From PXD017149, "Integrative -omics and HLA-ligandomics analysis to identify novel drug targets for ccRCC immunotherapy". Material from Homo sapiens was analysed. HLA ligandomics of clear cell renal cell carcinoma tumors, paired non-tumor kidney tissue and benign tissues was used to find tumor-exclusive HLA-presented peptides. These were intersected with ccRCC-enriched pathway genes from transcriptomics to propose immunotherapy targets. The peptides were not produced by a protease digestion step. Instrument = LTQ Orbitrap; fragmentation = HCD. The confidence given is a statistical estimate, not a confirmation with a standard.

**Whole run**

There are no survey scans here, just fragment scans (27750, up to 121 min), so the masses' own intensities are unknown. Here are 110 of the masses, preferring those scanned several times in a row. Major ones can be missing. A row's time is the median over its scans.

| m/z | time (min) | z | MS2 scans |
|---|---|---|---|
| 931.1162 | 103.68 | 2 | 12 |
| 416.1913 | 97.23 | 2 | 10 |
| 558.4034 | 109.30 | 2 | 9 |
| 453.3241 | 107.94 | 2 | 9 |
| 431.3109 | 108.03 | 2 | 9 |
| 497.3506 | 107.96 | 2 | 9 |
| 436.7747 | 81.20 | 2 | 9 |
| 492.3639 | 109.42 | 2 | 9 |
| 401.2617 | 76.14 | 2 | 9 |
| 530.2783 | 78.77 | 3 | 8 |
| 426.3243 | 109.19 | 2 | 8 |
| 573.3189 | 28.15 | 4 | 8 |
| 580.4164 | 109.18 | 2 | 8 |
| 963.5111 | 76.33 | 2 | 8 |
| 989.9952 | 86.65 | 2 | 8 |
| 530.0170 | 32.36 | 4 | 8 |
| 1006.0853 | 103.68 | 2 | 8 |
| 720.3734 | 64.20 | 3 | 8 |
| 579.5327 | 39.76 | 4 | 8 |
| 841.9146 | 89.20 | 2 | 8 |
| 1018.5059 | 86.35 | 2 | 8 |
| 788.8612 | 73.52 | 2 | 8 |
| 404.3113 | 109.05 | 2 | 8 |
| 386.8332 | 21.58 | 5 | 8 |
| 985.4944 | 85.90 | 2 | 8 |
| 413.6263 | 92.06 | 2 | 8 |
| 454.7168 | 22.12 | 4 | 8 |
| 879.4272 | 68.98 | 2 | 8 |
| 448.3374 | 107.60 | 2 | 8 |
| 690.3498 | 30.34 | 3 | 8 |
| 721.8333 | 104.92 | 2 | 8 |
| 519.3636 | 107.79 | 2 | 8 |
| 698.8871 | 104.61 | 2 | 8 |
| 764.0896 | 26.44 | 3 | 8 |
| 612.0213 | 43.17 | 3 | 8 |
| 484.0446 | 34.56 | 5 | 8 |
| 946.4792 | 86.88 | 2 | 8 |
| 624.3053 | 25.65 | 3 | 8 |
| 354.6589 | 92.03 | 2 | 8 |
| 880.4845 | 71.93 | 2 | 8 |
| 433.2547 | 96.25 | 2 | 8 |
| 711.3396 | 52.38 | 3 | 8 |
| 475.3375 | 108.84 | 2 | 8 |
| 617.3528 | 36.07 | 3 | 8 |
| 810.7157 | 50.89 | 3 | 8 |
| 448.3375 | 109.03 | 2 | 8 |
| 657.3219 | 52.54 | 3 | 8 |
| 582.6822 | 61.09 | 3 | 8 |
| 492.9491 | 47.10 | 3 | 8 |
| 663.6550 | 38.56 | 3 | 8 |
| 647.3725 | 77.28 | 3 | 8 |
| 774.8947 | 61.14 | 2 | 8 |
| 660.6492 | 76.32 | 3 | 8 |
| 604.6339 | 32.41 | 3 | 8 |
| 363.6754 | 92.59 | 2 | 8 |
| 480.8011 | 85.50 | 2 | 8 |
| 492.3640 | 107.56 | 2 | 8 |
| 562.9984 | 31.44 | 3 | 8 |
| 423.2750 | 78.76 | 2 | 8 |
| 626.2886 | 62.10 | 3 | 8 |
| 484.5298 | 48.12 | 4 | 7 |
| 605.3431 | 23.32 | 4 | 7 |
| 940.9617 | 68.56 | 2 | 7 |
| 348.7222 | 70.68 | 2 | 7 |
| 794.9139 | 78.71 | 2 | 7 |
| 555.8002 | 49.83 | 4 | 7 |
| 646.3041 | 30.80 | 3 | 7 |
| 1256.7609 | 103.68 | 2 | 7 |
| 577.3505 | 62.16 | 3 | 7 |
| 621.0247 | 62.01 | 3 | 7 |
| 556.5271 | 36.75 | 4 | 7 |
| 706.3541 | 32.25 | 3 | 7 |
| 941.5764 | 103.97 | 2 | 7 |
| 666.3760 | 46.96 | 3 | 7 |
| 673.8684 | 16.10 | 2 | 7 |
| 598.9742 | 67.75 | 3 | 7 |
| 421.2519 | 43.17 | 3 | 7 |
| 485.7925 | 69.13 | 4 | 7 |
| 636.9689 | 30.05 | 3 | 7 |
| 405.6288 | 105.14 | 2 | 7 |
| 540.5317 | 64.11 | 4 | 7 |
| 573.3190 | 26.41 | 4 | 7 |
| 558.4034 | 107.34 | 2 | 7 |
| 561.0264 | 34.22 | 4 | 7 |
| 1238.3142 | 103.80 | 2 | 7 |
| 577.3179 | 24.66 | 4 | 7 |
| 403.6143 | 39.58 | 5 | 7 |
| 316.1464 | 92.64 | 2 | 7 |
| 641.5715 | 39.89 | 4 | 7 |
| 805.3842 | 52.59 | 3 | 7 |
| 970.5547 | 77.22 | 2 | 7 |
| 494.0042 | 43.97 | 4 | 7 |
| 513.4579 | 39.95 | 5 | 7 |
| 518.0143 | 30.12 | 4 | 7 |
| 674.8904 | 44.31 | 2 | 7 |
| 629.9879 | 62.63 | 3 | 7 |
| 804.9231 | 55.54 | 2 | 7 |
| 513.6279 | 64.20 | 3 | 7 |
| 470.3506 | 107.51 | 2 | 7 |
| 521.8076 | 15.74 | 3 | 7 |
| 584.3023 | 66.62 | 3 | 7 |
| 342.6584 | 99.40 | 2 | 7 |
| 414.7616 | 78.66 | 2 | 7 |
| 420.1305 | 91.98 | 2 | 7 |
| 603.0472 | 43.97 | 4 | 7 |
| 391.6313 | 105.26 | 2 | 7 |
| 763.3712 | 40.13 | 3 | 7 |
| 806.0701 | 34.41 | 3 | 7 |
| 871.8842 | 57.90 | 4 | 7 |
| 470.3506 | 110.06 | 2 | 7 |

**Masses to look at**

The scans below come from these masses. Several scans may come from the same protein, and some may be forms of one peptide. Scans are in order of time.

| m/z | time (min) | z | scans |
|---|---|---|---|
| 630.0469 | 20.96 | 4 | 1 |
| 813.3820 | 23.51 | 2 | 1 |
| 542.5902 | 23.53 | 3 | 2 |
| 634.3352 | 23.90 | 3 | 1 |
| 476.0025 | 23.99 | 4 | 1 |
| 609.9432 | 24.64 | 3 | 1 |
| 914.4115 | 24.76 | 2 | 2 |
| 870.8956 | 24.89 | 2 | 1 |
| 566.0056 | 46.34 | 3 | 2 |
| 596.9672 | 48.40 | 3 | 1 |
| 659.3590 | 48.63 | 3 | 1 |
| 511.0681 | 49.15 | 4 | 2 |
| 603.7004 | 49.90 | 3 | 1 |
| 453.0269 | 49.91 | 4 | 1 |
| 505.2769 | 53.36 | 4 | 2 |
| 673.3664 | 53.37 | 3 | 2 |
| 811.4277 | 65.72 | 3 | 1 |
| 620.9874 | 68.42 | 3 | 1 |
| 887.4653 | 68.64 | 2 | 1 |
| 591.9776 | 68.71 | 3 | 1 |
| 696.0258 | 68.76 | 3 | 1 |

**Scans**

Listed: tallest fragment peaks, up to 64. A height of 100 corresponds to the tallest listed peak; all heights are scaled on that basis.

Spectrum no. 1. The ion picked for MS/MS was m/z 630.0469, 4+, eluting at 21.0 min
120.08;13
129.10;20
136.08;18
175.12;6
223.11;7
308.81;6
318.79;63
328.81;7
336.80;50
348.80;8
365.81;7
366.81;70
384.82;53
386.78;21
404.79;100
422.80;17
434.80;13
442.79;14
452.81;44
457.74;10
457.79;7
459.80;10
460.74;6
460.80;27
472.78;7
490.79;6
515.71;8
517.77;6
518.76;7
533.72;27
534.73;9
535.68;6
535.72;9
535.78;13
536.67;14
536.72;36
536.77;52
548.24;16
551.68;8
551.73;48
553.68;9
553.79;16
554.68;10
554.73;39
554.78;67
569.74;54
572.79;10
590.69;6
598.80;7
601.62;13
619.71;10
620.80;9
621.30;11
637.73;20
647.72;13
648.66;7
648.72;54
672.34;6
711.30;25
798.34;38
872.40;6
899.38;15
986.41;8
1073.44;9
Ranked matches: {"SRGKSSSYSKQFTSSTSYNRGDS": "90%"}
Protein: Fibrinogen alpha chain (FGA, P02671)
Peak assignments: 548.24 = y(5), 711.30 = y(6), 798.34 = y(7), 899.38 = y(8), 986.41 = y(9), 1073.44 = y(10), 598.80 = b(11)^2+, 672.34 = b(12)^2+, 120.08 = F immonium, 136.08 = Y immonium

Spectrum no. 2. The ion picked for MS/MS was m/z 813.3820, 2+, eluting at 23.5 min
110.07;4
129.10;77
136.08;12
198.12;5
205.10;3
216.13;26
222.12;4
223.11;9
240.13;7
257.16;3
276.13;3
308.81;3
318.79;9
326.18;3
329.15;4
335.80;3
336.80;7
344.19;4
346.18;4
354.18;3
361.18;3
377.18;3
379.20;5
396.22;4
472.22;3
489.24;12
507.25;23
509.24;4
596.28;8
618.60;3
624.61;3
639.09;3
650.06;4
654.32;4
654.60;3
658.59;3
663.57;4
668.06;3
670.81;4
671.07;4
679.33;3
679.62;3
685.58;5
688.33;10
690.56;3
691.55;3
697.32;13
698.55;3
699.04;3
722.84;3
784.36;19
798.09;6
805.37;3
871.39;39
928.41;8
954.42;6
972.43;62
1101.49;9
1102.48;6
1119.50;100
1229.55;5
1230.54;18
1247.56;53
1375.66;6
Ranked matches: {"YSKQFTSSTSYNRG": "99%"}
Protein: Fibrinogen alpha chain (FGA, P02671)
Peak assignments: 346.18 = y(3), 509.24 = y(4), 596.28 = y(5), 697.32 = y(6), 784.36 = y(7), 871.39 = y(8), 972.43 = y(9), 1119.50 = y(10), 1247.56 = y(11), 1375.66 = y(12), 688.33 = y(12)^2+, 379.20 = b(3), 507.25 = b(4), 654.32 = b(5), 329.15 = y(3)-NH3, 954.42 = y(9)-H2O, 1101.49 = y(10)-H2O, 1102.48 = y(10)-NH3, 1229.55 = y(11)-H2O, 1230.54 = y(11)-NH3, 722.84 = y(13)-H2O^2+, 361.18 = b(3)-H2O, 489.24 = b(4)-H2O, 223.11 = a(2), 198.12 = int SK-H2O, 216.13 = int SK, 257.16 = int KQ, 276.13 = int QF, 326.18 = int SKQ-H2O, 344.19 = int SKQ, 377.18 = int QFT, 136.08 = Y immonium

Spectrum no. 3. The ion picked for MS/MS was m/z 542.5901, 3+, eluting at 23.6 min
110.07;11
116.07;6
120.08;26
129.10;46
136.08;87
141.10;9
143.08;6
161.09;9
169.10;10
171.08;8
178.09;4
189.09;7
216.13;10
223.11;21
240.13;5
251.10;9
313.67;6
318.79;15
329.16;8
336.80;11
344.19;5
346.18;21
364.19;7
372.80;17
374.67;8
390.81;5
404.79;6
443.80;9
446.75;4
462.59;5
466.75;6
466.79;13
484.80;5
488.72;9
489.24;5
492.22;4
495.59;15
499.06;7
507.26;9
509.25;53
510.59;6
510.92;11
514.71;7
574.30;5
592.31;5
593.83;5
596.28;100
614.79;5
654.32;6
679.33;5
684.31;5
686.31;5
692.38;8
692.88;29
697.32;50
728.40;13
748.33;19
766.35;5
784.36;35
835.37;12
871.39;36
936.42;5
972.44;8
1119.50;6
Same neutral mass as scan 2, at another charge and at about the same time. Shared peaks include that scan's y(3), y(4), y(5), y(6), y(7), y(8), y(9) and y(10).
Ranked matches: {"YSKQFTSSTSYNRG": "99%"}
Protein: Fibrinogen alpha chain (FGA, P02671)
Peak assignments: 346.18 = y(3), 509.25 = y(4), 596.28 = y(5), 697.32 = y(6), 784.36 = y(7), 871.39 = y(8), 972.44 = y(9), 1119.50 = y(10), 251.10 = b(2), 507.26 = b(4), 654.32 = b(5), 329.16 = y(3)-NH3, 492.22 = y(4)-NH3, 766.35 = y(7)-H2O, 489.24 = b(4)-H2O, 223.11 = a(2), 161.09 = int TS-CO, 171.08 = int TS-H2O, 189.09 = int TS, 216.13 = int SK, 344.19 = int SKQ, 120.08 = F immonium, 136.08 = Y immonium

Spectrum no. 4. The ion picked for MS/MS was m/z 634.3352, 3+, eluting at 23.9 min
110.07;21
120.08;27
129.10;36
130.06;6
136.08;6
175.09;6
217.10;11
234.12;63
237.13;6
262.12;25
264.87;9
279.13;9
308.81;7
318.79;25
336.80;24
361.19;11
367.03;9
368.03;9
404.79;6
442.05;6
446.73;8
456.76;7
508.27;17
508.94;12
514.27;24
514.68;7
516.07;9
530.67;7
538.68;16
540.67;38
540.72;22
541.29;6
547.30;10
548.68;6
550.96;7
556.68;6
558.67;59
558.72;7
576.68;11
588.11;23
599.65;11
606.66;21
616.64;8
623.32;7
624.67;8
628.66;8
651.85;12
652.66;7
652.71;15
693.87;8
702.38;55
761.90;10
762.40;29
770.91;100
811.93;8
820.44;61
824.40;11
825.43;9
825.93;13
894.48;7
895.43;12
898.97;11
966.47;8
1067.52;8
Ranked matches: {"NFVHTNLRKNNRQPY": "90%"}
Protein: Large ribosomal subunit protein uL4 (RPL4, P36578)
Peak assignments: 279.13 = y(2), 651.85 = y(10)^2+, 702.38 = y(11)^2+, 770.91 = y(12)^2+, 514.27 = y(12)^3+, 820.44 = y(13)^2+, 262.12 = b(2), 361.19 = b(3), 811.93 = b(13)^2+, 693.87 = y(11)-NH3^2+, 761.90 = y(12)-H2O^2+, 762.40 = y(12)-NH3^2+, 547.30 = b(9)-NH3^2+, 234.12 = a(2), 628.66 = precursor-NH3^3+, 237.13 = int VH, 110.07 = H immonium, 120.08 = F immonium, 136.08 = Y immonium
Likely interfering peptide: MATAASSSSLEKS (2+, m/z 635.30): 824.40 = y(8), 895.43 = y(9), 966.47 = y(10), 1067.52 = y(11)

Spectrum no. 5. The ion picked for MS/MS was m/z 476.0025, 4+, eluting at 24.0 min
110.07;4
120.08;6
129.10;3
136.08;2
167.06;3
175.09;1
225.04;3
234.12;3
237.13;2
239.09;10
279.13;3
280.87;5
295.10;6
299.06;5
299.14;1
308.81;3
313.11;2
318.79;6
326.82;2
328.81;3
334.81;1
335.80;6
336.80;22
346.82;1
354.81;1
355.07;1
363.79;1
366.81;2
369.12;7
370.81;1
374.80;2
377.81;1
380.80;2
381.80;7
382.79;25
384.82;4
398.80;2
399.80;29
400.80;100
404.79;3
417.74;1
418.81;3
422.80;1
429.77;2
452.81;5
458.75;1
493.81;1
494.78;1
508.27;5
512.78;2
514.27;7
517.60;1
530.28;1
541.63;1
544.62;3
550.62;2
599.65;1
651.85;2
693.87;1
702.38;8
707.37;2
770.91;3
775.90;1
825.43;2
Same neutral mass as scan 4, in a different charge state and at about the same time. Shared peaks include scan 4's y(2), y(10)^2+, y(11)^2+, y(12)^2+ and y(12)^3+.
Ranked matches: {"NFVHTNLRKNNRQPY": "90%"}
Protein: Large ribosomal subunit protein uL4 (RPL4, P36578)
Peak assignments: 279.13 = y(2), 651.85 = y(10)^2+, 702.38 = y(11)^2+, 770.91 = y(12)^2+, 514.27 = y(12)^3+, 541.63 = b(13)^3+, 693.87 = y(11)-NH3^2+, 234.12 = a(2), 110.07 = H immonium, 120.08 = F immonium, 136.08 = Y immonium

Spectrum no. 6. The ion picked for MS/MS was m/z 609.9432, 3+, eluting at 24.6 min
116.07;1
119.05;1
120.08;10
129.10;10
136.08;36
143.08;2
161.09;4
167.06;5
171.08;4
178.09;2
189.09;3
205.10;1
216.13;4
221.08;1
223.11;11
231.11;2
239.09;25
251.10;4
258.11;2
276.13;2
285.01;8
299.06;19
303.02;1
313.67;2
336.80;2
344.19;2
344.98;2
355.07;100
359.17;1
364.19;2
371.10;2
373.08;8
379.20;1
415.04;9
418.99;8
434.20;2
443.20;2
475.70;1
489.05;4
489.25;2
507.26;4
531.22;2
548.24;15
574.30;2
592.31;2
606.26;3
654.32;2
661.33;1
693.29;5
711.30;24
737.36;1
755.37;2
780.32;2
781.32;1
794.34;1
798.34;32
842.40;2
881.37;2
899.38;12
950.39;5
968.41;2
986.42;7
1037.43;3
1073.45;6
Compared with scan 2, the neutral mass is about 202.06 Da heavier. The peaks in common include scan 2's b(3), b(4) and b(5). Moved by the same mass: scan 2's y(3) to 548.24 (y(5) here), y(4) to 711.30 (y(6) here), y(5) to 798.34 (y(7) here), y(6) to 899.38 (y(8) here), y(7) to 986.42 (y(9) here).
Ranked matches: {"YSKQFTSSTSYNRGDS": "99%"}
Protein: Fibrinogen alpha chain (FGA, P02671)
Peak assignments: 434.20 = y(4), 548.24 = y(5), 711.30 = y(6), 798.34 = y(7), 899.38 = y(8), 986.42 = y(9), 1073.45 = y(10), 251.10 = b(2), 379.20 = b(3), 507.26 = b(4), 654.32 = b(5), 755.37 = b(6), 842.40 = b(7), 531.22 = y(5)-NH3, 693.29 = y(6)-H2O, 780.32 = y(7)-H2O, 781.32 = y(7)-NH3, 881.37 = y(8)-H2O, 968.41 = y(9)-H2O, 489.25 = b(4)-H2O, 737.36 = b(6)-H2O, 223.11 = a(2), 161.09 = int TS-CO, 171.08 = int TS-H2O, 189.09 = int TS, 216.13 = int SK, 276.13 = int QF, 344.19 = int SKQ, 443.20 = int NRGD, 120.08 = F immonium, 136.08 = Y immonium

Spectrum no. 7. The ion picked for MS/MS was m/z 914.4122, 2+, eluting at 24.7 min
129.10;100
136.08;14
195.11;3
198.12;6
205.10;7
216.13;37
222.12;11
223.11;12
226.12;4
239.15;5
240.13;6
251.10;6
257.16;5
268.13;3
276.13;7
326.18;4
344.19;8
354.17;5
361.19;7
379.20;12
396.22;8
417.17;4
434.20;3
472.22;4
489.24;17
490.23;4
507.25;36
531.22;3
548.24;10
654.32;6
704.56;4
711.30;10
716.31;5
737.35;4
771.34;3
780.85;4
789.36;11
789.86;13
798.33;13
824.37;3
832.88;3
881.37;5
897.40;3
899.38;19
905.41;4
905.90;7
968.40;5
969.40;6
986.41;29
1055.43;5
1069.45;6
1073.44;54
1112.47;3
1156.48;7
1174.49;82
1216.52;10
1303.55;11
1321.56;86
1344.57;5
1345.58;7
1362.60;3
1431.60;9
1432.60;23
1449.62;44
The same neutral mass as scan 6, at another charge and at about the same time. Recurring here: that scan's b(5), y(4), y(5), y(6), y(7), y(8), y(9) and y(10).
Ranked matches: {"YSKQFTSSTSYNRGDS": "99%"}
Protein: Fibrinogen alpha chain (FGA, P02671)
Peak assignments: 434.20 = y(4), 548.24 = y(5), 711.30 = y(6), 798.33 = y(7), 899.38 = y(8), 986.41 = y(9), 1073.44 = y(10), 1174.49 = y(11), 1321.56 = y(12), 1449.62 = y(13), 789.36 = y(14)^2+, 832.88 = y(15)^2+, 251.10 = b(2), 379.20 = b(3), 507.25 = b(4), 654.32 = b(5), 417.17 = y(4)-NH3, 531.22 = y(5)-NH3, 881.37 = y(8)-H2O, 968.40 = y(9)-H2O, 1055.43 = y(10)-H2O, 1156.48 = y(11)-H2O, 1303.55 = y(12)-H2O, 1431.60 = y(13)-H2O, 1432.60 = y(13)-NH3, 716.31 = y(13)-H2O^2+, 780.85 = y(14)-NH3^2+, 361.19 = b(3)-H2O, 489.24 = b(4)-H2O, 490.23 = b(4)-NH3, 737.35 = b(6)-H2O, 223.11 = a(2), 905.41 = precursor-H2O^2+, 905.90 = precursor-NH3^2+, 198.12 = int SK-H2O, 216.13 = int SK, 257.16 = int KQ, 276.13 = int QF, 326.18 = int SKQ-H2O, 344.19 = int SKQ, 136.08 = Y immonium, 789.86 = y(14)^2+ isotope, 969.40 = y(9)-H2O isotope

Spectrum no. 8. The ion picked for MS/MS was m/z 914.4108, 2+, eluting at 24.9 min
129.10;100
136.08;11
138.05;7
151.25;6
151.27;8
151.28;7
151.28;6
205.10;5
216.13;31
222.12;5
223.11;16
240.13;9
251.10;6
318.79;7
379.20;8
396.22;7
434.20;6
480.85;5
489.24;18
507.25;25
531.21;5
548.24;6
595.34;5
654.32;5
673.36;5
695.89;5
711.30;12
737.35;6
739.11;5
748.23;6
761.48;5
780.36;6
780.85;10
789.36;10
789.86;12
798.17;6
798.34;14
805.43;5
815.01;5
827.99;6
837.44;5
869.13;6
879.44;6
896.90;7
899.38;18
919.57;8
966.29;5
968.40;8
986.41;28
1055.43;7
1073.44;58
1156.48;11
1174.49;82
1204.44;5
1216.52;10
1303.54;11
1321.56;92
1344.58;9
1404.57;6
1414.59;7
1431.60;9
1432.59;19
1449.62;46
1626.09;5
The same neutral mass as scan 6, at another charge and at about the same time. Shared peaks include scan 6's b(5), y(4), y(5), y(6), y(7), y(8), y(9) and y(10).
Ranked matches: {"YSKQFTSSTSYNRGDS": "99%"}
Protein: Fibrinogen alpha chain (FGA, P02671)
Peak assignments: 434.20 = y(4), 548.24 = y(5), 711.30 = y(6), 798.34 = y(7), 899.38 = y(8), 986.41 = y(9), 1073.44 = y(10), 1174.49 = y(11), 1321.56 = y(12), 1449.62 = y(13), 789.36 = y(14)^2+, 251.10 = b(2), 379.20 = b(3), 507.25 = b(4), 654.32 = b(5), 531.21 = y(5)-NH3, 968.40 = y(9)-H2O, 1055.43 = y(10)-H2O, 1156.48 = y(11)-H2O, 1303.54 = y(12)-H2O, 1431.60 = y(13)-H2O, 1432.59 = y(13)-NH3, 780.36 = y(14)-H2O^2+, 780.85 = y(14)-NH3^2+, 489.24 = b(4)-H2O, 737.35 = b(6)-H2O, 223.11 = a(2), 216.13 = int SK, 136.08 = Y immonium, 789.86 = y(14)^2+ isotope

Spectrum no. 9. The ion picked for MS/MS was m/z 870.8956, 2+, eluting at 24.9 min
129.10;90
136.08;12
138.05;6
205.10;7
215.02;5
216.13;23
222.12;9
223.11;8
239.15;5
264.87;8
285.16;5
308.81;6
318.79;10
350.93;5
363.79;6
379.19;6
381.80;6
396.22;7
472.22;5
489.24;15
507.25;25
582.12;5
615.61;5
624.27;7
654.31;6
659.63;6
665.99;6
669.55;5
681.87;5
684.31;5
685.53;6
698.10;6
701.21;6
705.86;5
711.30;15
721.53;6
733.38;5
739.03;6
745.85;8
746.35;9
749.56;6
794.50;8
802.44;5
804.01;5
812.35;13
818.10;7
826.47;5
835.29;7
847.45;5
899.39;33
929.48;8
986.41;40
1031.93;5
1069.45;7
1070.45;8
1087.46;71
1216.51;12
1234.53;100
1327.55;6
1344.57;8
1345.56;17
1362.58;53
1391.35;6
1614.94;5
Against scan 8, this peptide measures about 87.03 Da lighter. Recurring here: scan 8's b(3), b(4) and b(5). Shifted by that mass: that scan's y(6) to 624.27 (y(5) here), y(7) to 711.30 (y(6) here), y(8) to 812.35 (y(7) here), y(9) to 899.39 (y(8) here), y(10) to 986.41 (y(9) here).
Ranked matches: {"YSKQFTSSTSYNRGD": "99%"}
Protein: Fibrinogen alpha chain (FGA, P02671)
Peak assignments: 624.27 = y(5), 711.30 = y(6), 812.35 = y(7), 899.39 = y(8), 986.41 = y(9), 1087.46 = y(10), 1234.53 = y(11), 1362.58 = y(12), 745.85 = y(13)^2+, 379.19 = b(3), 507.25 = b(4), 654.31 = b(5), 1069.45 = y(10)-H2O, 1216.51 = y(11)-H2O, 1344.57 = y(12)-H2O, 1345.56 = y(12)-NH3, 489.24 = b(4)-H2O, 223.11 = a(2), 216.13 = int SK, 136.08 = Y immonium, 746.35 = y(13)^2+ isotope, 1070.45 = y(10)-H2O isotope

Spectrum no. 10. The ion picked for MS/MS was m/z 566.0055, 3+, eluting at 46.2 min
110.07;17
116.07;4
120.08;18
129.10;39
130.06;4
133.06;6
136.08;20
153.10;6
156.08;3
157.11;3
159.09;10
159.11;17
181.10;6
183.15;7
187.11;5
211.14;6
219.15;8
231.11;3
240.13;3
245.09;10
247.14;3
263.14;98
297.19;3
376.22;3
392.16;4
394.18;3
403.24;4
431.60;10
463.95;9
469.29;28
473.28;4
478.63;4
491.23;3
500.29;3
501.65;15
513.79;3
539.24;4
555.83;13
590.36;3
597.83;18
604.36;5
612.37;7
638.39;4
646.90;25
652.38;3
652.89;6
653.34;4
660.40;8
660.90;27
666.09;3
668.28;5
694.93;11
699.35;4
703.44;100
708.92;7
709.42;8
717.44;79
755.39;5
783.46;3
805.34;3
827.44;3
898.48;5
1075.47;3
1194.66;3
Ranked matches: {"RQGIVQRSGKPLLPF": "90%"}
Protein: Peroxidasin homolog (PXDN, Q92626)
Peak assignments: 263.14 = y(2), 376.22 = y(3), 555.83 = b(10)^2+, 604.36 = b(11)^2+, 660.90 = b(12)^2+, 717.44 = b(13)^2+, 612.37 = y(11)-H2O^2+, 652.38 = b(12)-NH3^2+, 708.92 = b(13)-NH3^2+, 120.08 = F immonium, 709.42 = b(13)-NH3^2+ isotope

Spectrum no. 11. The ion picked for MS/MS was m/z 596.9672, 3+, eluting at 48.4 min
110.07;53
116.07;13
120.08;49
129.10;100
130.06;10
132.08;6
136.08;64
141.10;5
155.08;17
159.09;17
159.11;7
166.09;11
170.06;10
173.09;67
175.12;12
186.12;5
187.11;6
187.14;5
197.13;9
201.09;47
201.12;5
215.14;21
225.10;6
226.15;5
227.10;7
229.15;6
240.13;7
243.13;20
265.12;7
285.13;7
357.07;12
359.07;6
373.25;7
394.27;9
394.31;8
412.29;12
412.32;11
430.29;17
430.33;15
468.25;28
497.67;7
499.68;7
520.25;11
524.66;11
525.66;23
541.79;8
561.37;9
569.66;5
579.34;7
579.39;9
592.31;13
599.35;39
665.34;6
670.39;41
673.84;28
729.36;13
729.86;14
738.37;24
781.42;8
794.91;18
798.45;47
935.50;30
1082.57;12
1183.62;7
Ranked matches: {"AEIEYTFHQAPEVVR": "99%"}
Protein: Protocadherin-1 (PCDH1, Q08174)
Peak assignments: 175.12 = y(1), 373.25 = y(3), 599.35 = y(5), 670.39 = y(6), 798.45 = y(7), 935.50 = y(8), 468.25 = y(8)^2+, 1082.57 = y(9), 541.79 = y(9)^2+, 1183.62 = y(10), 592.31 = y(10)^2+, 673.84 = y(11)^2+, 738.37 = y(12)^2+, 794.91 = y(13)^2+, 201.09 = b(2), 781.42 = y(7)-NH3, 729.36 = y(12)-H2O^2+, 173.09 = a(2), 215.14 = int EI-CO, 227.10 = int PE, 243.13 = int EI, 265.12 = int YT, 285.13 = int FH, 110.07 = H immonium, 120.08 = F immonium, 136.08 = Y immonium, 729.86 = y(12)-H2O^2+ isotope

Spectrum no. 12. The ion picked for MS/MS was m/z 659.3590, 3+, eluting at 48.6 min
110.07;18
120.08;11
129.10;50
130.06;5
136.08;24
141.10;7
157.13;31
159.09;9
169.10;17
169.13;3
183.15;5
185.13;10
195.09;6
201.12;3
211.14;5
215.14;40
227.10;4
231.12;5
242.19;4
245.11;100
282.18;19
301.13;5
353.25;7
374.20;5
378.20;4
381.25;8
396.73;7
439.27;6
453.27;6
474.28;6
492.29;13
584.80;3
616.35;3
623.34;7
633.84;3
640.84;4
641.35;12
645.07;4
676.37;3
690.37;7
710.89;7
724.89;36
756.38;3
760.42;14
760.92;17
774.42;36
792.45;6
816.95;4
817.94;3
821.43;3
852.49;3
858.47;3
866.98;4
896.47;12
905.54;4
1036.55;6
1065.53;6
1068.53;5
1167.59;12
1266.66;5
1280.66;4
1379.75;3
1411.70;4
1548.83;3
Ranked matches: {"ALPALVMSKGHRIEEVPE": "90%"}
Protein: Large ribosomal subunit protein uL4 (RPL4, P36578)
Peak assignments: 245.11 = y(2), 1065.53 = y(9), 1280.66 = y(11), 640.84 = y(11)^2+, 1411.70 = y(12), 896.47 = y(16)^2+, 185.13 = b(2), 282.18 = b(3), 816.95 = b(15)^2+, 227.10 = y(2)-H2O, 157.13 = a(2), 381.25 = int PALV, 110.07 = H immonium

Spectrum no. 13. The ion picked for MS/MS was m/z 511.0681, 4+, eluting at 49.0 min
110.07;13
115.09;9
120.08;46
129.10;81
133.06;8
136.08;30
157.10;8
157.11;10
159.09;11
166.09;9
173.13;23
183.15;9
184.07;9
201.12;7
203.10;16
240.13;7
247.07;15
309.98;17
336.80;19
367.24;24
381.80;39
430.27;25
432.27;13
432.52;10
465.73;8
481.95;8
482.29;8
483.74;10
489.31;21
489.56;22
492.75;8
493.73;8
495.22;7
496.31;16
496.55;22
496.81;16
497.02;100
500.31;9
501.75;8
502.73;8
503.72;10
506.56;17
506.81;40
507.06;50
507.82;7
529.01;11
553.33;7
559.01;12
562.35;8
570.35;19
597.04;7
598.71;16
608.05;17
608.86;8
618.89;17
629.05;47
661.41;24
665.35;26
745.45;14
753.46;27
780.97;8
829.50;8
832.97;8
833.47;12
Ranked matches: {"RPLPAGGRLTLRPALRLPS": "90%"}
Protein: Alpha-L-iduronidase (IDUA, P35475)
Peak assignments: 203.10 = y(2), 753.46 = y(7), 562.35 = y(10)^2+, 618.89 = y(11)^2+, 559.01 = y(16)^3+, 629.05 = y(18)^3+, 367.24 = b(3), 430.27 = b(12)^3+, 745.45 = y(14)-NH3^2+, 780.97 = y(15)-NH3^2+, 829.50 = y(16)-NH3^2+, 506.56 = precursor-H2O^4+, 506.81 = precursor-NH3^4+, 507.06 = precursor-NH3^4+ isotope

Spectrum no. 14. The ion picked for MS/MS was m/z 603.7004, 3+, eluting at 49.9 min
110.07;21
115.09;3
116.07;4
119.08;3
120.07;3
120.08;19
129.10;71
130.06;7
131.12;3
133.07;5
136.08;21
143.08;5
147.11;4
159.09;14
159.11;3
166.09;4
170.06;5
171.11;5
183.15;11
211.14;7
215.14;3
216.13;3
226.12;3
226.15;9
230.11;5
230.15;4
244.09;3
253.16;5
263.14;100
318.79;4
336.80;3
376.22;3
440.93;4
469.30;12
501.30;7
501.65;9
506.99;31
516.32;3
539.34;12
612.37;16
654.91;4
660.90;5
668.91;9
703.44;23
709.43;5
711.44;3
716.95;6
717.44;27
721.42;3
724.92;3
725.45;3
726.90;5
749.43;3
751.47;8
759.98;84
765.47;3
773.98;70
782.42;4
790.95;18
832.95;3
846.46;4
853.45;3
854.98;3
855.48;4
Against scan 10, this peptide measures about 113.08 Da heavier. Recurring here: scan 10's y(2) and y(3). Shifted by that mass, divided by the ion's charge: scan 10's b(10)^2+ to 612.37 (b(11)^2+ here), b(11)^2+ to 660.90 (b(12)^2+ here), b(12)^2+ to 717.44 (b(13)^2+ here), b(13)^2+ to 773.98 (b(14)^2+ here).
Ranked matches: {"LRQGIVQRSGKPLLPF": "90%"}
Protein: Peroxidasin homolog (PXDN, Q92626)
Peak assignments: 166.09 = y(1), 263.14 = y(2), 376.22 = y(3), 612.37 = b(11)^2+, 660.90 = b(12)^2+, 717.44 = b(13)^2+, 773.98 = b(14)^2+, 668.91 = y(12)-H2O^2+, 253.16 = b(2)-NH3, 765.47 = b(14)-NH3^2+, 120.08 = F immonium

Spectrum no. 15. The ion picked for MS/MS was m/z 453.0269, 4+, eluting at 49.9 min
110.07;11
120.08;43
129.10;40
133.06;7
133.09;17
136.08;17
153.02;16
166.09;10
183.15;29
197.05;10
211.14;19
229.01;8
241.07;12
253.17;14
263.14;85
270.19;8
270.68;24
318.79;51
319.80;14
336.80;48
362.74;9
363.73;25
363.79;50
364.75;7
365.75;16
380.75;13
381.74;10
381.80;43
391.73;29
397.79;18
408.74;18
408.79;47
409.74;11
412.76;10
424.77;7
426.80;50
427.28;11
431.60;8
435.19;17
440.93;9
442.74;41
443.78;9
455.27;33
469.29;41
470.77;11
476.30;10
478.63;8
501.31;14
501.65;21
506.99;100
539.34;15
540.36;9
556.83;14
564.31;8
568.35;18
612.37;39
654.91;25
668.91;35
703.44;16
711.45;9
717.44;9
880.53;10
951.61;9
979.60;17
Same neutral mass as scan 14, in a different charge state and at about the same time. The peaks in common include that scan's b(11)^2+, b(13)^2+, y(1) and y(2).
Ranked matches: {"LRQGIVQRSGKPLLPF": "99%"}
Protein: Peroxidasin homolog (PXDN, Q92626)
Peak assignments: 166.09 = y(1), 263.14 = y(2), 270.19 = b(2), 455.27 = b(4), 568.35 = b(5), 612.37 = b(11)^2+, 440.93 = b(12)^3+, 717.44 = b(13)^2+, 478.63 = b(13)^3+, 668.91 = y(12)-H2O^2+, 253.17 = b(2)-NH3, 427.28 = a(4), 540.36 = a(5), 120.08 = F immonium

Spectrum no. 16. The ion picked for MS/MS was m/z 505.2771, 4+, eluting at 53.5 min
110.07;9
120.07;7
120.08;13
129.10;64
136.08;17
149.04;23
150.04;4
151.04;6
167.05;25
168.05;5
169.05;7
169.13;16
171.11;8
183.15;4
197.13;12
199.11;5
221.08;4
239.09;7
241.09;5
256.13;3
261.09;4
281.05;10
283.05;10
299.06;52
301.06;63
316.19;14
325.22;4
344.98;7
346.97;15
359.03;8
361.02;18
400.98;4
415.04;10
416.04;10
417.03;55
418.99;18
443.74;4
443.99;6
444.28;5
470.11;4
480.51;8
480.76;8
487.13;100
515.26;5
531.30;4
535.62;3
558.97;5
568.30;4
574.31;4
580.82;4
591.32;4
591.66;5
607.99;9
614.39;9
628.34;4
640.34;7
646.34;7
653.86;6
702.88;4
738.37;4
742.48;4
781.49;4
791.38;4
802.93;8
Ranked matches: {"VPTGMKIMEMSAKGIKPVT": "90%"}
Protein: 4-trimethylaminobutyraldehyde dehydrogenase (ALDH9A1, P49189)
Peak assignments: 120.07 = y(1), 316.19 = y(3), 444.28 = y(4), 614.39 = y(6), 742.48 = y(7), 580.82 = y(11)^2+, 646.34 = y(12)^2+, 702.88 = y(13)^2+, 574.31 = y(16)^3+, 607.99 = y(17)^3+, 640.34 = y(18)^3+, 480.51 = y(18)^4+, 197.13 = b(2), 568.30 = b(16)^3+, 169.13 = a(2), 480.76 = y(18)^4+ isotope

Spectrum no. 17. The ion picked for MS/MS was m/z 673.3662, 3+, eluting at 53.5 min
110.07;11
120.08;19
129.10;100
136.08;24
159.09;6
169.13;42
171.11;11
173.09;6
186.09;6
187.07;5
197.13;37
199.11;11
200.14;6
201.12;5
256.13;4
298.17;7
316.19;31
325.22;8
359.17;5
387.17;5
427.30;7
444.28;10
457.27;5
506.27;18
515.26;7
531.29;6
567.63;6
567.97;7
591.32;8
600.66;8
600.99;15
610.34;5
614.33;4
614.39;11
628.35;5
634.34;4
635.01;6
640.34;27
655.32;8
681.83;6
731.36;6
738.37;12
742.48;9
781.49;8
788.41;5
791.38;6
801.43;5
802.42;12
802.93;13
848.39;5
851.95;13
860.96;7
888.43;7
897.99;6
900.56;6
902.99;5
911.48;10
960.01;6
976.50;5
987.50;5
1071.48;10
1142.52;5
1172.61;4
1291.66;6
The same neutral mass as scan 16, in a different charge state and at about the same time. Shared peaks include scan 16's b(2), y(3), y(4), y(6), y(7) and y(18)^3+.
Ranked matches: {"VPTGMKIMEMSAKGIKPVT": "99%"}
Protein: 4-trimethylaminobutyraldehyde dehydrogenase (ALDH9A1, P49189)
Peak assignments: 316.19 = y(3), 444.28 = y(4), 614.39 = y(6), 742.48 = y(7), 1291.66 = y(12), 860.96 = y(16)^2+, 911.48 = y(17)^2+, 960.01 = y(18)^2+, 640.34 = y(18)^3+, 197.13 = b(2), 298.17 = b(3), 614.33 = b(6), 987.50 = b(9), 731.36 = b(14)^2+, 851.95 = b(16)^2+, 201.12 = y(2)-H2O, 169.13 = a(2), 256.13 = int PTG, 325.22 = int KPV, 387.17 = int PTGM, 427.30 = int KGIK, 515.26 = int PTGMK, 628.35 = int PTGMKI

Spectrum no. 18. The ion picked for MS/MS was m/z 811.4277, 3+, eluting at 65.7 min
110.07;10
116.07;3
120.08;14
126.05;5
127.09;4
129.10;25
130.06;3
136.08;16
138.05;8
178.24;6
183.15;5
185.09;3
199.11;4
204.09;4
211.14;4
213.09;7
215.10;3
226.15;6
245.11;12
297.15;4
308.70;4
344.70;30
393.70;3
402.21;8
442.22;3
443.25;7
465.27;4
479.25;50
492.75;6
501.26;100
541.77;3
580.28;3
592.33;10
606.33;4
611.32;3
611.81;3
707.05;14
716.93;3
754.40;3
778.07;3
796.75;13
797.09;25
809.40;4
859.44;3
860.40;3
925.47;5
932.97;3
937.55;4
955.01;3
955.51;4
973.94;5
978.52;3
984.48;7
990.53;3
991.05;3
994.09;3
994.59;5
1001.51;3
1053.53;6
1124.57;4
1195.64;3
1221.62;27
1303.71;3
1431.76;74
Ranked matches: {"TPDIRRFDPIPAQYVRVYPE": "90%"}
Protein: Neuropilin-2 (NRP2, O60462)
Peak assignments: 245.11 = y(2), 925.47 = y(7), 1053.53 = y(8), 1124.57 = y(9), 1221.62 = y(10), 1431.76 = y(12), 707.05 = y(17)^3+, 199.11 = b(2), 1001.51 = b(8), 501.26 = b(8)^2+, 606.33 = b(10)^2+, 754.40 = b(13)^2+, 984.48 = b(8)-NH3, 492.75 = b(8)-NH3^2+, 183.15 = int PI-CO, 185.09 = int PD-CO, 211.14 = int PI, 213.09 = int PD, 297.15 = int PAQ, 120.08 = F immonium, 136.08 = Y immonium

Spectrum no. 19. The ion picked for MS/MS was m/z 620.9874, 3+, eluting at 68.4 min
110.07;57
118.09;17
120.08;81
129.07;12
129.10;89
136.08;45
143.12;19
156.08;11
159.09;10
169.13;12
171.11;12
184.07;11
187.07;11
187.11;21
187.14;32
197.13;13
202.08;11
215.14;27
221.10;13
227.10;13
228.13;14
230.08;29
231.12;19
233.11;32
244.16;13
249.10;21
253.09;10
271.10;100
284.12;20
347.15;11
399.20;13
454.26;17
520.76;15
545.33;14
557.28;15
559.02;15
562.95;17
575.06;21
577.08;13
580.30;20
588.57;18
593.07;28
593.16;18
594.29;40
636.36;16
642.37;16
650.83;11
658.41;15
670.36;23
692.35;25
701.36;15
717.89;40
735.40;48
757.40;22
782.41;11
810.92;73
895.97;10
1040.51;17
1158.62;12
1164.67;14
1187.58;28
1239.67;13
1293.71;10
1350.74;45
Ranked matches: {"SGKFHISPEGFLTINDV": "99%"}
Protein: Peroxidasin homolog (PXDN, Q92626)
Peak assignments: 118.09 = y(1), 233.11 = y(2), 347.15 = y(3), 557.28 = b(5), 670.36 = b(6), 757.40 = b(7), 1040.51 = b(10), 520.76 = b(10)^2+, 1187.58 = b(11), 594.29 = b(11)^2+, 650.83 = b(12)^2+, 701.36 = b(13)^2+, 692.35 = b(13)-H2O^2+, 642.37 = a(6), 284.12 = int PEG, 110.07 = H immonium, 120.08 = F immonium

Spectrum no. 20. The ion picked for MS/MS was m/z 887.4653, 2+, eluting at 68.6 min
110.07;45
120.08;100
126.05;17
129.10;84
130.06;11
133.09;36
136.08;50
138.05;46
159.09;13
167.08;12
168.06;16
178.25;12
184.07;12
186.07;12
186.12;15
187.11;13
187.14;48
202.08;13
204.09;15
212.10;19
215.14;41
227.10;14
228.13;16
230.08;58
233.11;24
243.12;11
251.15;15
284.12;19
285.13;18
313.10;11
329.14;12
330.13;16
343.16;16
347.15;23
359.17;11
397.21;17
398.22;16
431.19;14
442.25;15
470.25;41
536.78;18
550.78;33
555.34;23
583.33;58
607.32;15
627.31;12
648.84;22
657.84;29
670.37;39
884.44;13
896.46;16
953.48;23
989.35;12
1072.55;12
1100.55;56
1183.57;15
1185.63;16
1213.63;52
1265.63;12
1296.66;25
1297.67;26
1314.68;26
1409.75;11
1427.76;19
Relative to scan 19, the neutral mass is about 87.02 Da lighter. Shared peaks include scan 19's y(2) and y(3). Shifted by that mass: that scan's b(5) to 470.25 (b(4) here), b(6) to 583.33 (b(5) here), b(7) to 670.37 (b(6) here), b(10) to 953.48 (b(9) here), b(11) to 1100.55 (b(10) here).
Ranked matches: {"GKFHISPEGFLTINDV": "99%"}
Protein: Peroxidasin homolog (PXDN, Q92626)
Peak assignments: 233.11 = y(2), 347.15 = y(3), 186.12 = b(2), 470.25 = b(4), 583.33 = b(5), 670.37 = b(6), 896.46 = b(8), 953.48 = b(9), 1100.55 = b(10), 550.78 = b(10)^2+, 1213.63 = b(11), 607.32 = b(11)^2+, 1314.68 = b(12), 657.84 = b(12)^2+, 1427.76 = b(13), 329.14 = y(3)-H2O, 330.13 = y(3)-NH3, 1296.66 = b(12)-H2O, 648.84 = b(12)-H2O^2+, 1409.75 = b(13)-H2O, 442.25 = a(4), 555.34 = a(5), 1072.55 = a(10), 1185.63 = a(11), 187.14 = int LT-CO, 202.08 = int ND-CO, 215.14 = int LT, 227.10 = int PE, 228.13 = int IN, 230.08 = int ND, 251.15 = int HI, 284.12 = int PEG, 285.13 = int FH, 343.16 = int IND, 398.22 = int FHI, 431.19 = int PEGF, 110.07 = H immonium, 120.08 = F immonium, 1297.67 = b(12)-H2O isotope

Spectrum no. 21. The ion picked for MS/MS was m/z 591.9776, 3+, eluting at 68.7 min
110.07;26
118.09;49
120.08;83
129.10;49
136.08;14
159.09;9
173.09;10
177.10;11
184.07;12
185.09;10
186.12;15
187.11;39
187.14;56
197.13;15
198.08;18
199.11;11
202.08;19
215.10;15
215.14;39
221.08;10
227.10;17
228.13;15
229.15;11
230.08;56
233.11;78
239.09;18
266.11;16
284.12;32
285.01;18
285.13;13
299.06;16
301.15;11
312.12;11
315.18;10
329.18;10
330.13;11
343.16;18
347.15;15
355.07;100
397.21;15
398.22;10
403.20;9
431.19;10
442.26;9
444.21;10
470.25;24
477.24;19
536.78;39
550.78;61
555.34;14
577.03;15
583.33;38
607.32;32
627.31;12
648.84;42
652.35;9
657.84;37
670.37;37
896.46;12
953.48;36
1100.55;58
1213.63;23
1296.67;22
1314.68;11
Same neutral mass as scan 20, in a different charge state and at about the same time. Shared peaks include scan 20's b(10), b(10)^2+, b(11), b(11)^2+, b(12), b(12)^2+, y(2) and y(3).
Ranked matches: {"GKFHISPEGFLTINDV": "99%"}
Protein: Peroxidasin homolog (PXDN, Q92626)
Peak assignments: 118.09 = y(1), 233.11 = y(2), 347.15 = y(3), 186.12 = b(2), 470.25 = b(4), 583.33 = b(5), 670.37 = b(6), 896.46 = b(8), 953.48 = b(9), 477.24 = b(9)^2+, 1100.55 = b(10), 550.78 = b(10)^2+, 1213.63 = b(11), 607.32 = b(11)^2+, 1314.68 = b(12), 657.84 = b(12)^2+, 215.10 = y(2)-H2O, 330.13 = y(3)-NH3, 315.18 = b(3)-H2O, 652.35 = b(6)-H2O, 1296.67 = b(12)-H2O, 648.84 = b(12)-H2O^2+, 442.26 = a(4), 555.34 = a(5), 185.09 = int SP, 187.14 = int LT-CO, 197.13 = int LT-H2O, 199.11 = int PE-CO, 202.08 = int ND-CO, 215.14 = int LT, 227.10 = int PE, 228.13 = int IN, 230.08 = int ND, 266.11 = int PEG-H2O, 284.12 = int PEG, 285.13 = int FH, 329.18 = int TIN, 343.16 = int IND, 398.22 = int FHI, 431.19 = int PEGF, 444.21 = int TIND, 110.07 = H immonium, 120.08 = F immonium

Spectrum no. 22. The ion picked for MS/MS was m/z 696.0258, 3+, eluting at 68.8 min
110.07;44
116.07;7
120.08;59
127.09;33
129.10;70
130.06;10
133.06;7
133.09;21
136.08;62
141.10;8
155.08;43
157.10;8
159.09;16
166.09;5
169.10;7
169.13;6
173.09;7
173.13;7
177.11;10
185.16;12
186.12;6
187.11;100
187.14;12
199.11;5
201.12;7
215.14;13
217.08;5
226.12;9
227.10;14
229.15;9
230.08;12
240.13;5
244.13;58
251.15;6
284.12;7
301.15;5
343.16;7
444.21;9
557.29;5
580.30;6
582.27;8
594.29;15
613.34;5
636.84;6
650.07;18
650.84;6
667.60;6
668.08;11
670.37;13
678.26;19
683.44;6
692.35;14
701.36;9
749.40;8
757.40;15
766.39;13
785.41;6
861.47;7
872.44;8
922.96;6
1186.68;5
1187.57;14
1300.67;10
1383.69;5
Compared with scan 19, the neutral mass is about 225.12 Da heavier. Recurring here: scan 19's b(5), b(6), b(7), b(11), b(11)^2+, b(12)^2+ and b(13)^2+.
Ranked matches: {"SGKFHISPEGFLTINDVGPA": "90%"}
Protein: Peroxidasin homolog (PXDN, Q92626)
Peak assignments: 187.11 = y(2), 244.13 = y(3), 557.29 = b(5), 670.37 = b(6), 757.40 = b(7), 1187.57 = b(11), 594.29 = b(11)^2+, 1300.67 = b(12), 650.84 = b(12)^2+, 701.36 = b(13)^2+, 872.44 = b(16)^2+, 169.10 = y(2)-H2O, 226.12 = y(3)-H2O, 1383.69 = b(13)-H2O, 692.35 = b(13)-H2O^2+, 749.40 = b(14)-NH3^2+, 284.12 = int PEG, 343.16 = int IND, 444.21 = int TIND, 110.07 = H immonium, 120.08 = F immonium

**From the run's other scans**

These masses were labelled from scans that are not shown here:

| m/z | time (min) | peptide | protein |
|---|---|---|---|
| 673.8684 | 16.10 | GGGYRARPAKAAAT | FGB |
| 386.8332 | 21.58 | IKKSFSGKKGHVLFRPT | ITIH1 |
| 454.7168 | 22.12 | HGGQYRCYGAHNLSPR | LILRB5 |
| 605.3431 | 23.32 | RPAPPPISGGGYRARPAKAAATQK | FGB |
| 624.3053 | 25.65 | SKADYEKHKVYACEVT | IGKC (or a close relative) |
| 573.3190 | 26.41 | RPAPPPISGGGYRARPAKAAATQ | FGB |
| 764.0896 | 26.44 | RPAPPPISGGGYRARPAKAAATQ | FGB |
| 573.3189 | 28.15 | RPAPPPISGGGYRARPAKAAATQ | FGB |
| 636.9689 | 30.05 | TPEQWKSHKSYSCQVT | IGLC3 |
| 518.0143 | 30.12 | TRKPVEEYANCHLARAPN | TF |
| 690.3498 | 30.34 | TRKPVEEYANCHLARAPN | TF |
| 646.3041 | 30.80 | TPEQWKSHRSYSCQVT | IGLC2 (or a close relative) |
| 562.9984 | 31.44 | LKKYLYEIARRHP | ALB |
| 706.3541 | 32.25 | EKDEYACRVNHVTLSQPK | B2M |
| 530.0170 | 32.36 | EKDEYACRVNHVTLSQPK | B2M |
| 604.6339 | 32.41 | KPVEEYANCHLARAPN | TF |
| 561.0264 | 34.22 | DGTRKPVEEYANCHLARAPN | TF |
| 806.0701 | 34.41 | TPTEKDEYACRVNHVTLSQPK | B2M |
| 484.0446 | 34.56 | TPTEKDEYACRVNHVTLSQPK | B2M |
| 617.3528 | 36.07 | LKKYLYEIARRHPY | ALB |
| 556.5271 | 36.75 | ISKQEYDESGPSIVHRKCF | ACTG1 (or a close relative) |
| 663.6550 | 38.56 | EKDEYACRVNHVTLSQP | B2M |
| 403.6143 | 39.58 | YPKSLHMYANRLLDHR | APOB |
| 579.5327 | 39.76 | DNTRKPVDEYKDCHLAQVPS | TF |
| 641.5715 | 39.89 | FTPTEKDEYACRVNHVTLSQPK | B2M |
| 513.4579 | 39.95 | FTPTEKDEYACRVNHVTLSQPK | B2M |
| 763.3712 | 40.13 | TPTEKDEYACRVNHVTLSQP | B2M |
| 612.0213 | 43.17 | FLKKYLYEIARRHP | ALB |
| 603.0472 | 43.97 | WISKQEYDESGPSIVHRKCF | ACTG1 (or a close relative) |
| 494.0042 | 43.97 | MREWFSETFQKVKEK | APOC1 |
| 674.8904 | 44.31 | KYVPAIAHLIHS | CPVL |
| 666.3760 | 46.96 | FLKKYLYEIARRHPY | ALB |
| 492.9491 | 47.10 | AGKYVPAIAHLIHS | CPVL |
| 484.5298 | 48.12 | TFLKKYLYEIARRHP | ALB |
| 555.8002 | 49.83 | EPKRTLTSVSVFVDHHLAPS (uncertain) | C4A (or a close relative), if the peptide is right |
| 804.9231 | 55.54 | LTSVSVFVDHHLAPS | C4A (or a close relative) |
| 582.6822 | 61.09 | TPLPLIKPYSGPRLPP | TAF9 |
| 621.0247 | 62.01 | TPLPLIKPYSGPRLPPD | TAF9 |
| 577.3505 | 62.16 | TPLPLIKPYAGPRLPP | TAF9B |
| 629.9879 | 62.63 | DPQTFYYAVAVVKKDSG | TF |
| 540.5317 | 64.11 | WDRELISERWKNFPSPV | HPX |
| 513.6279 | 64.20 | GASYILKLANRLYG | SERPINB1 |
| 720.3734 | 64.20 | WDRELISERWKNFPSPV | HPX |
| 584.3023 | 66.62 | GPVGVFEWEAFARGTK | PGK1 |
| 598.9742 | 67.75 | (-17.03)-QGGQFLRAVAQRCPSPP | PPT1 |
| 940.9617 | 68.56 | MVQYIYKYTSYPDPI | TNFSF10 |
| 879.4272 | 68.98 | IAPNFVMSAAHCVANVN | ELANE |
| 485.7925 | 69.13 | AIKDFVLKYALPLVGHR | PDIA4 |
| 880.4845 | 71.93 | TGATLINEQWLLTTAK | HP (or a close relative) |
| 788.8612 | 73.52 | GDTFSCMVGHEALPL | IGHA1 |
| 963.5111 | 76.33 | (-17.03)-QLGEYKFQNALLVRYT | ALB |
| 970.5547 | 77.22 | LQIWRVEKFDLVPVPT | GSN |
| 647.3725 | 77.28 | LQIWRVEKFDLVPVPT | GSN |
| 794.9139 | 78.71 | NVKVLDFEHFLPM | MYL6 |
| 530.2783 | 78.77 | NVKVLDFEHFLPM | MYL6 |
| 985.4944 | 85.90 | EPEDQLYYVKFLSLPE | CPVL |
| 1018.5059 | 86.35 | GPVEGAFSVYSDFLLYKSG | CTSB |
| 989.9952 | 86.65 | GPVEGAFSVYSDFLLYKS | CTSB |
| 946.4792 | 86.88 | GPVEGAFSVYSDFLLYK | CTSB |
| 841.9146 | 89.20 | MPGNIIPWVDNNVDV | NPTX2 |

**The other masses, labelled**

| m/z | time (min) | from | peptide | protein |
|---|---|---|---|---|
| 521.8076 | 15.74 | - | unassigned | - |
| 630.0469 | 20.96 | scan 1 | SRGKSSSYSKQFTSSTSYNRGDS | FGA |
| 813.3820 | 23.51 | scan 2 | YSKQFTSSTSYNRG | FGA |
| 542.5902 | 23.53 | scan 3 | YSKQFTSSTSYNRG | FGA |
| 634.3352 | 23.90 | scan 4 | NFVHTNLRKNNRQPY | RPL4 |
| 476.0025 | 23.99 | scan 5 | NFVHTNLRKNNRQPY | RPL4 |
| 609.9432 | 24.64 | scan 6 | YSKQFTSSTSYNRGDS | FGA |
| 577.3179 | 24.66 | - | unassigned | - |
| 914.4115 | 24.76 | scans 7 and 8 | YSKQFTSSTSYNRGDS | FGA |
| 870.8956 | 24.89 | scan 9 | YSKQFTSSTSYNRGD | FGA |
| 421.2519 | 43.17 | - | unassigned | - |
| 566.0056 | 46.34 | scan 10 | RQGIVQRSGKPLLPF | PXDN |
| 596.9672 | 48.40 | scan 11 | AEIEYTFHQAPEVVR | PCDH1 |
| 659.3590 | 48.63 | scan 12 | ALPALVMSKGHRIEEVPE | RPL4 |
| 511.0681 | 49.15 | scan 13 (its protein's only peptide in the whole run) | RPLPAGGRLTLRPALRLPS | IDUA (rests on one peptide) |
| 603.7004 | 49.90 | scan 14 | LRQGIVQRSGKPLLPF | PXDN |
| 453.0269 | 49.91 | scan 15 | LRQGIVQRSGKPLLPF | PXDN |
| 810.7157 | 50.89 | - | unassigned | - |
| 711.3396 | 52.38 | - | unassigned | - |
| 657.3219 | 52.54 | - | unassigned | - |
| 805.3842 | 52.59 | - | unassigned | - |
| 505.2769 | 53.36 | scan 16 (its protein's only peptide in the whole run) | VPTGMKIMEMSAKGIKPVT | ALDH9A1 (rests on one peptide) |
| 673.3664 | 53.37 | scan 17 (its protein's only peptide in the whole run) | VPTGMKIMEMSAKGIKPVT | ALDH9A1 (rests on one peptide) |
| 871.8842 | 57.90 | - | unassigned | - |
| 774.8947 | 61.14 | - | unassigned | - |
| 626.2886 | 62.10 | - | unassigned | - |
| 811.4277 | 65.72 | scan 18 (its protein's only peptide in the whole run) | TPDIRRFDPIPAQYVRVYPE | NRP2 (rests on one peptide) |
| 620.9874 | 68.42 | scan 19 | SGKFHISPEGFLTINDV | PXDN |
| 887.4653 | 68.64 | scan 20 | GKFHISPEGFLTINDV | PXDN |
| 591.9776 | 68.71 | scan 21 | GKFHISPEGFLTINDV | PXDN |
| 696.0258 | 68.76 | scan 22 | SGKFHISPEGFLTINDVGPA | PXDN |
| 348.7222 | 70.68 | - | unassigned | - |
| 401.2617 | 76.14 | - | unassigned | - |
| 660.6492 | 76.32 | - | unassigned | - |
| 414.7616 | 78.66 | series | probably an ethoxylated polymer, one of a series 44.026 Da apart in neutral mass | - |
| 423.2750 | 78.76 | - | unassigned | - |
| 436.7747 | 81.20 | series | probably an ethoxylated polymer, one of a series 44.026 Da apart in neutral mass | - |
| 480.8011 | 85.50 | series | probably an ethoxylated polymer, one of a series 44.026 Da apart in neutral mass | - |
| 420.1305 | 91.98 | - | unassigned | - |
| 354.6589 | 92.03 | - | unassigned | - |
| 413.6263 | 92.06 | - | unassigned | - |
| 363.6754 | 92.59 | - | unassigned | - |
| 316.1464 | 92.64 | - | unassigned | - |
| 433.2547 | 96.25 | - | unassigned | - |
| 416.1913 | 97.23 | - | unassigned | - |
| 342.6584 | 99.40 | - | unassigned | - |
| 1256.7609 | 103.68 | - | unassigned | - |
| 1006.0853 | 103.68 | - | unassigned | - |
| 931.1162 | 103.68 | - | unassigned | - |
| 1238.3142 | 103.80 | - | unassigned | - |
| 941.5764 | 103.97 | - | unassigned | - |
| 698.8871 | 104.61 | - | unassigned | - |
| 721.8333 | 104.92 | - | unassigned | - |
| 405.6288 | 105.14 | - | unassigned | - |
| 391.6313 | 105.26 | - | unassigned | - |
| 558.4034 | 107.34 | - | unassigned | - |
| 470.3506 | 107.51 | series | probably an ethoxylated polymer, one of a series 44.026 Da apart in neutral mass | - |
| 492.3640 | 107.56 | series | probably an ethoxylated polymer, one of a series 44.026 Da apart in neutral mass | - |
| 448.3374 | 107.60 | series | probably an ethoxylated polymer, one of a series 44.026 Da apart in neutral mass | - |
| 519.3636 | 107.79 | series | probably an ethoxylated polymer, one of a series 44.026 Da apart in neutral mass | - |
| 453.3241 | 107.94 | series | probably an ethoxylated polymer, one of a series 44.026 Da apart in neutral mass | - |
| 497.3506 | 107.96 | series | probably an ethoxylated polymer, one of a series 44.026 Da apart in neutral mass | - |
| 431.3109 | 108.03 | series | probably an ethoxylated polymer, one of a series 44.026 Da apart in neutral mass | - |
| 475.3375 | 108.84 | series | probably an ethoxylated polymer, one of a series 44.026 Da apart in neutral mass | - |
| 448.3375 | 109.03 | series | probably an ethoxylated polymer, one of a series 44.026 Da apart in neutral mass | - |
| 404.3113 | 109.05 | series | probably an ethoxylated polymer, one of a series 44.026 Da apart in neutral mass | - |
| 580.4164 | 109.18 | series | probably an ethoxylated polymer, one of a series 44.026 Da apart in neutral mass | - |
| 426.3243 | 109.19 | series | probably an ethoxylated polymer, one of a series 44.026 Da apart in neutral mass | - |
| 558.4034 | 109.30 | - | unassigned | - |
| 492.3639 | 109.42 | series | probably an ethoxylated polymer, one of a series 44.026 Da apart in neutral mass | - |
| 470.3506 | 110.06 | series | probably an ethoxylated polymer, one of a series 44.026 Da apart in neutral mass | - |

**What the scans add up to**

- Scans 1, 2, 3, 6, 7, 8 and 9: 4 peptides of Fibrinogen alpha chain (FGA, P02671). These scans cover residues 572-594 of its 866 residues.
- Scans 4, 5 and 12: 2 peptides of Large ribosomal subunit protein uL4 (RPL4, P36578). These scans cover residues 38-52 and 132-149 of its 427 residues.
- Scans 10, 14, 15, 19, 20, 21 and 22: 5 peptides of Peroxidasin homolog (PXDN, Q92626). These scans cover residues 568-587 and 936-951 of its 1479 residues.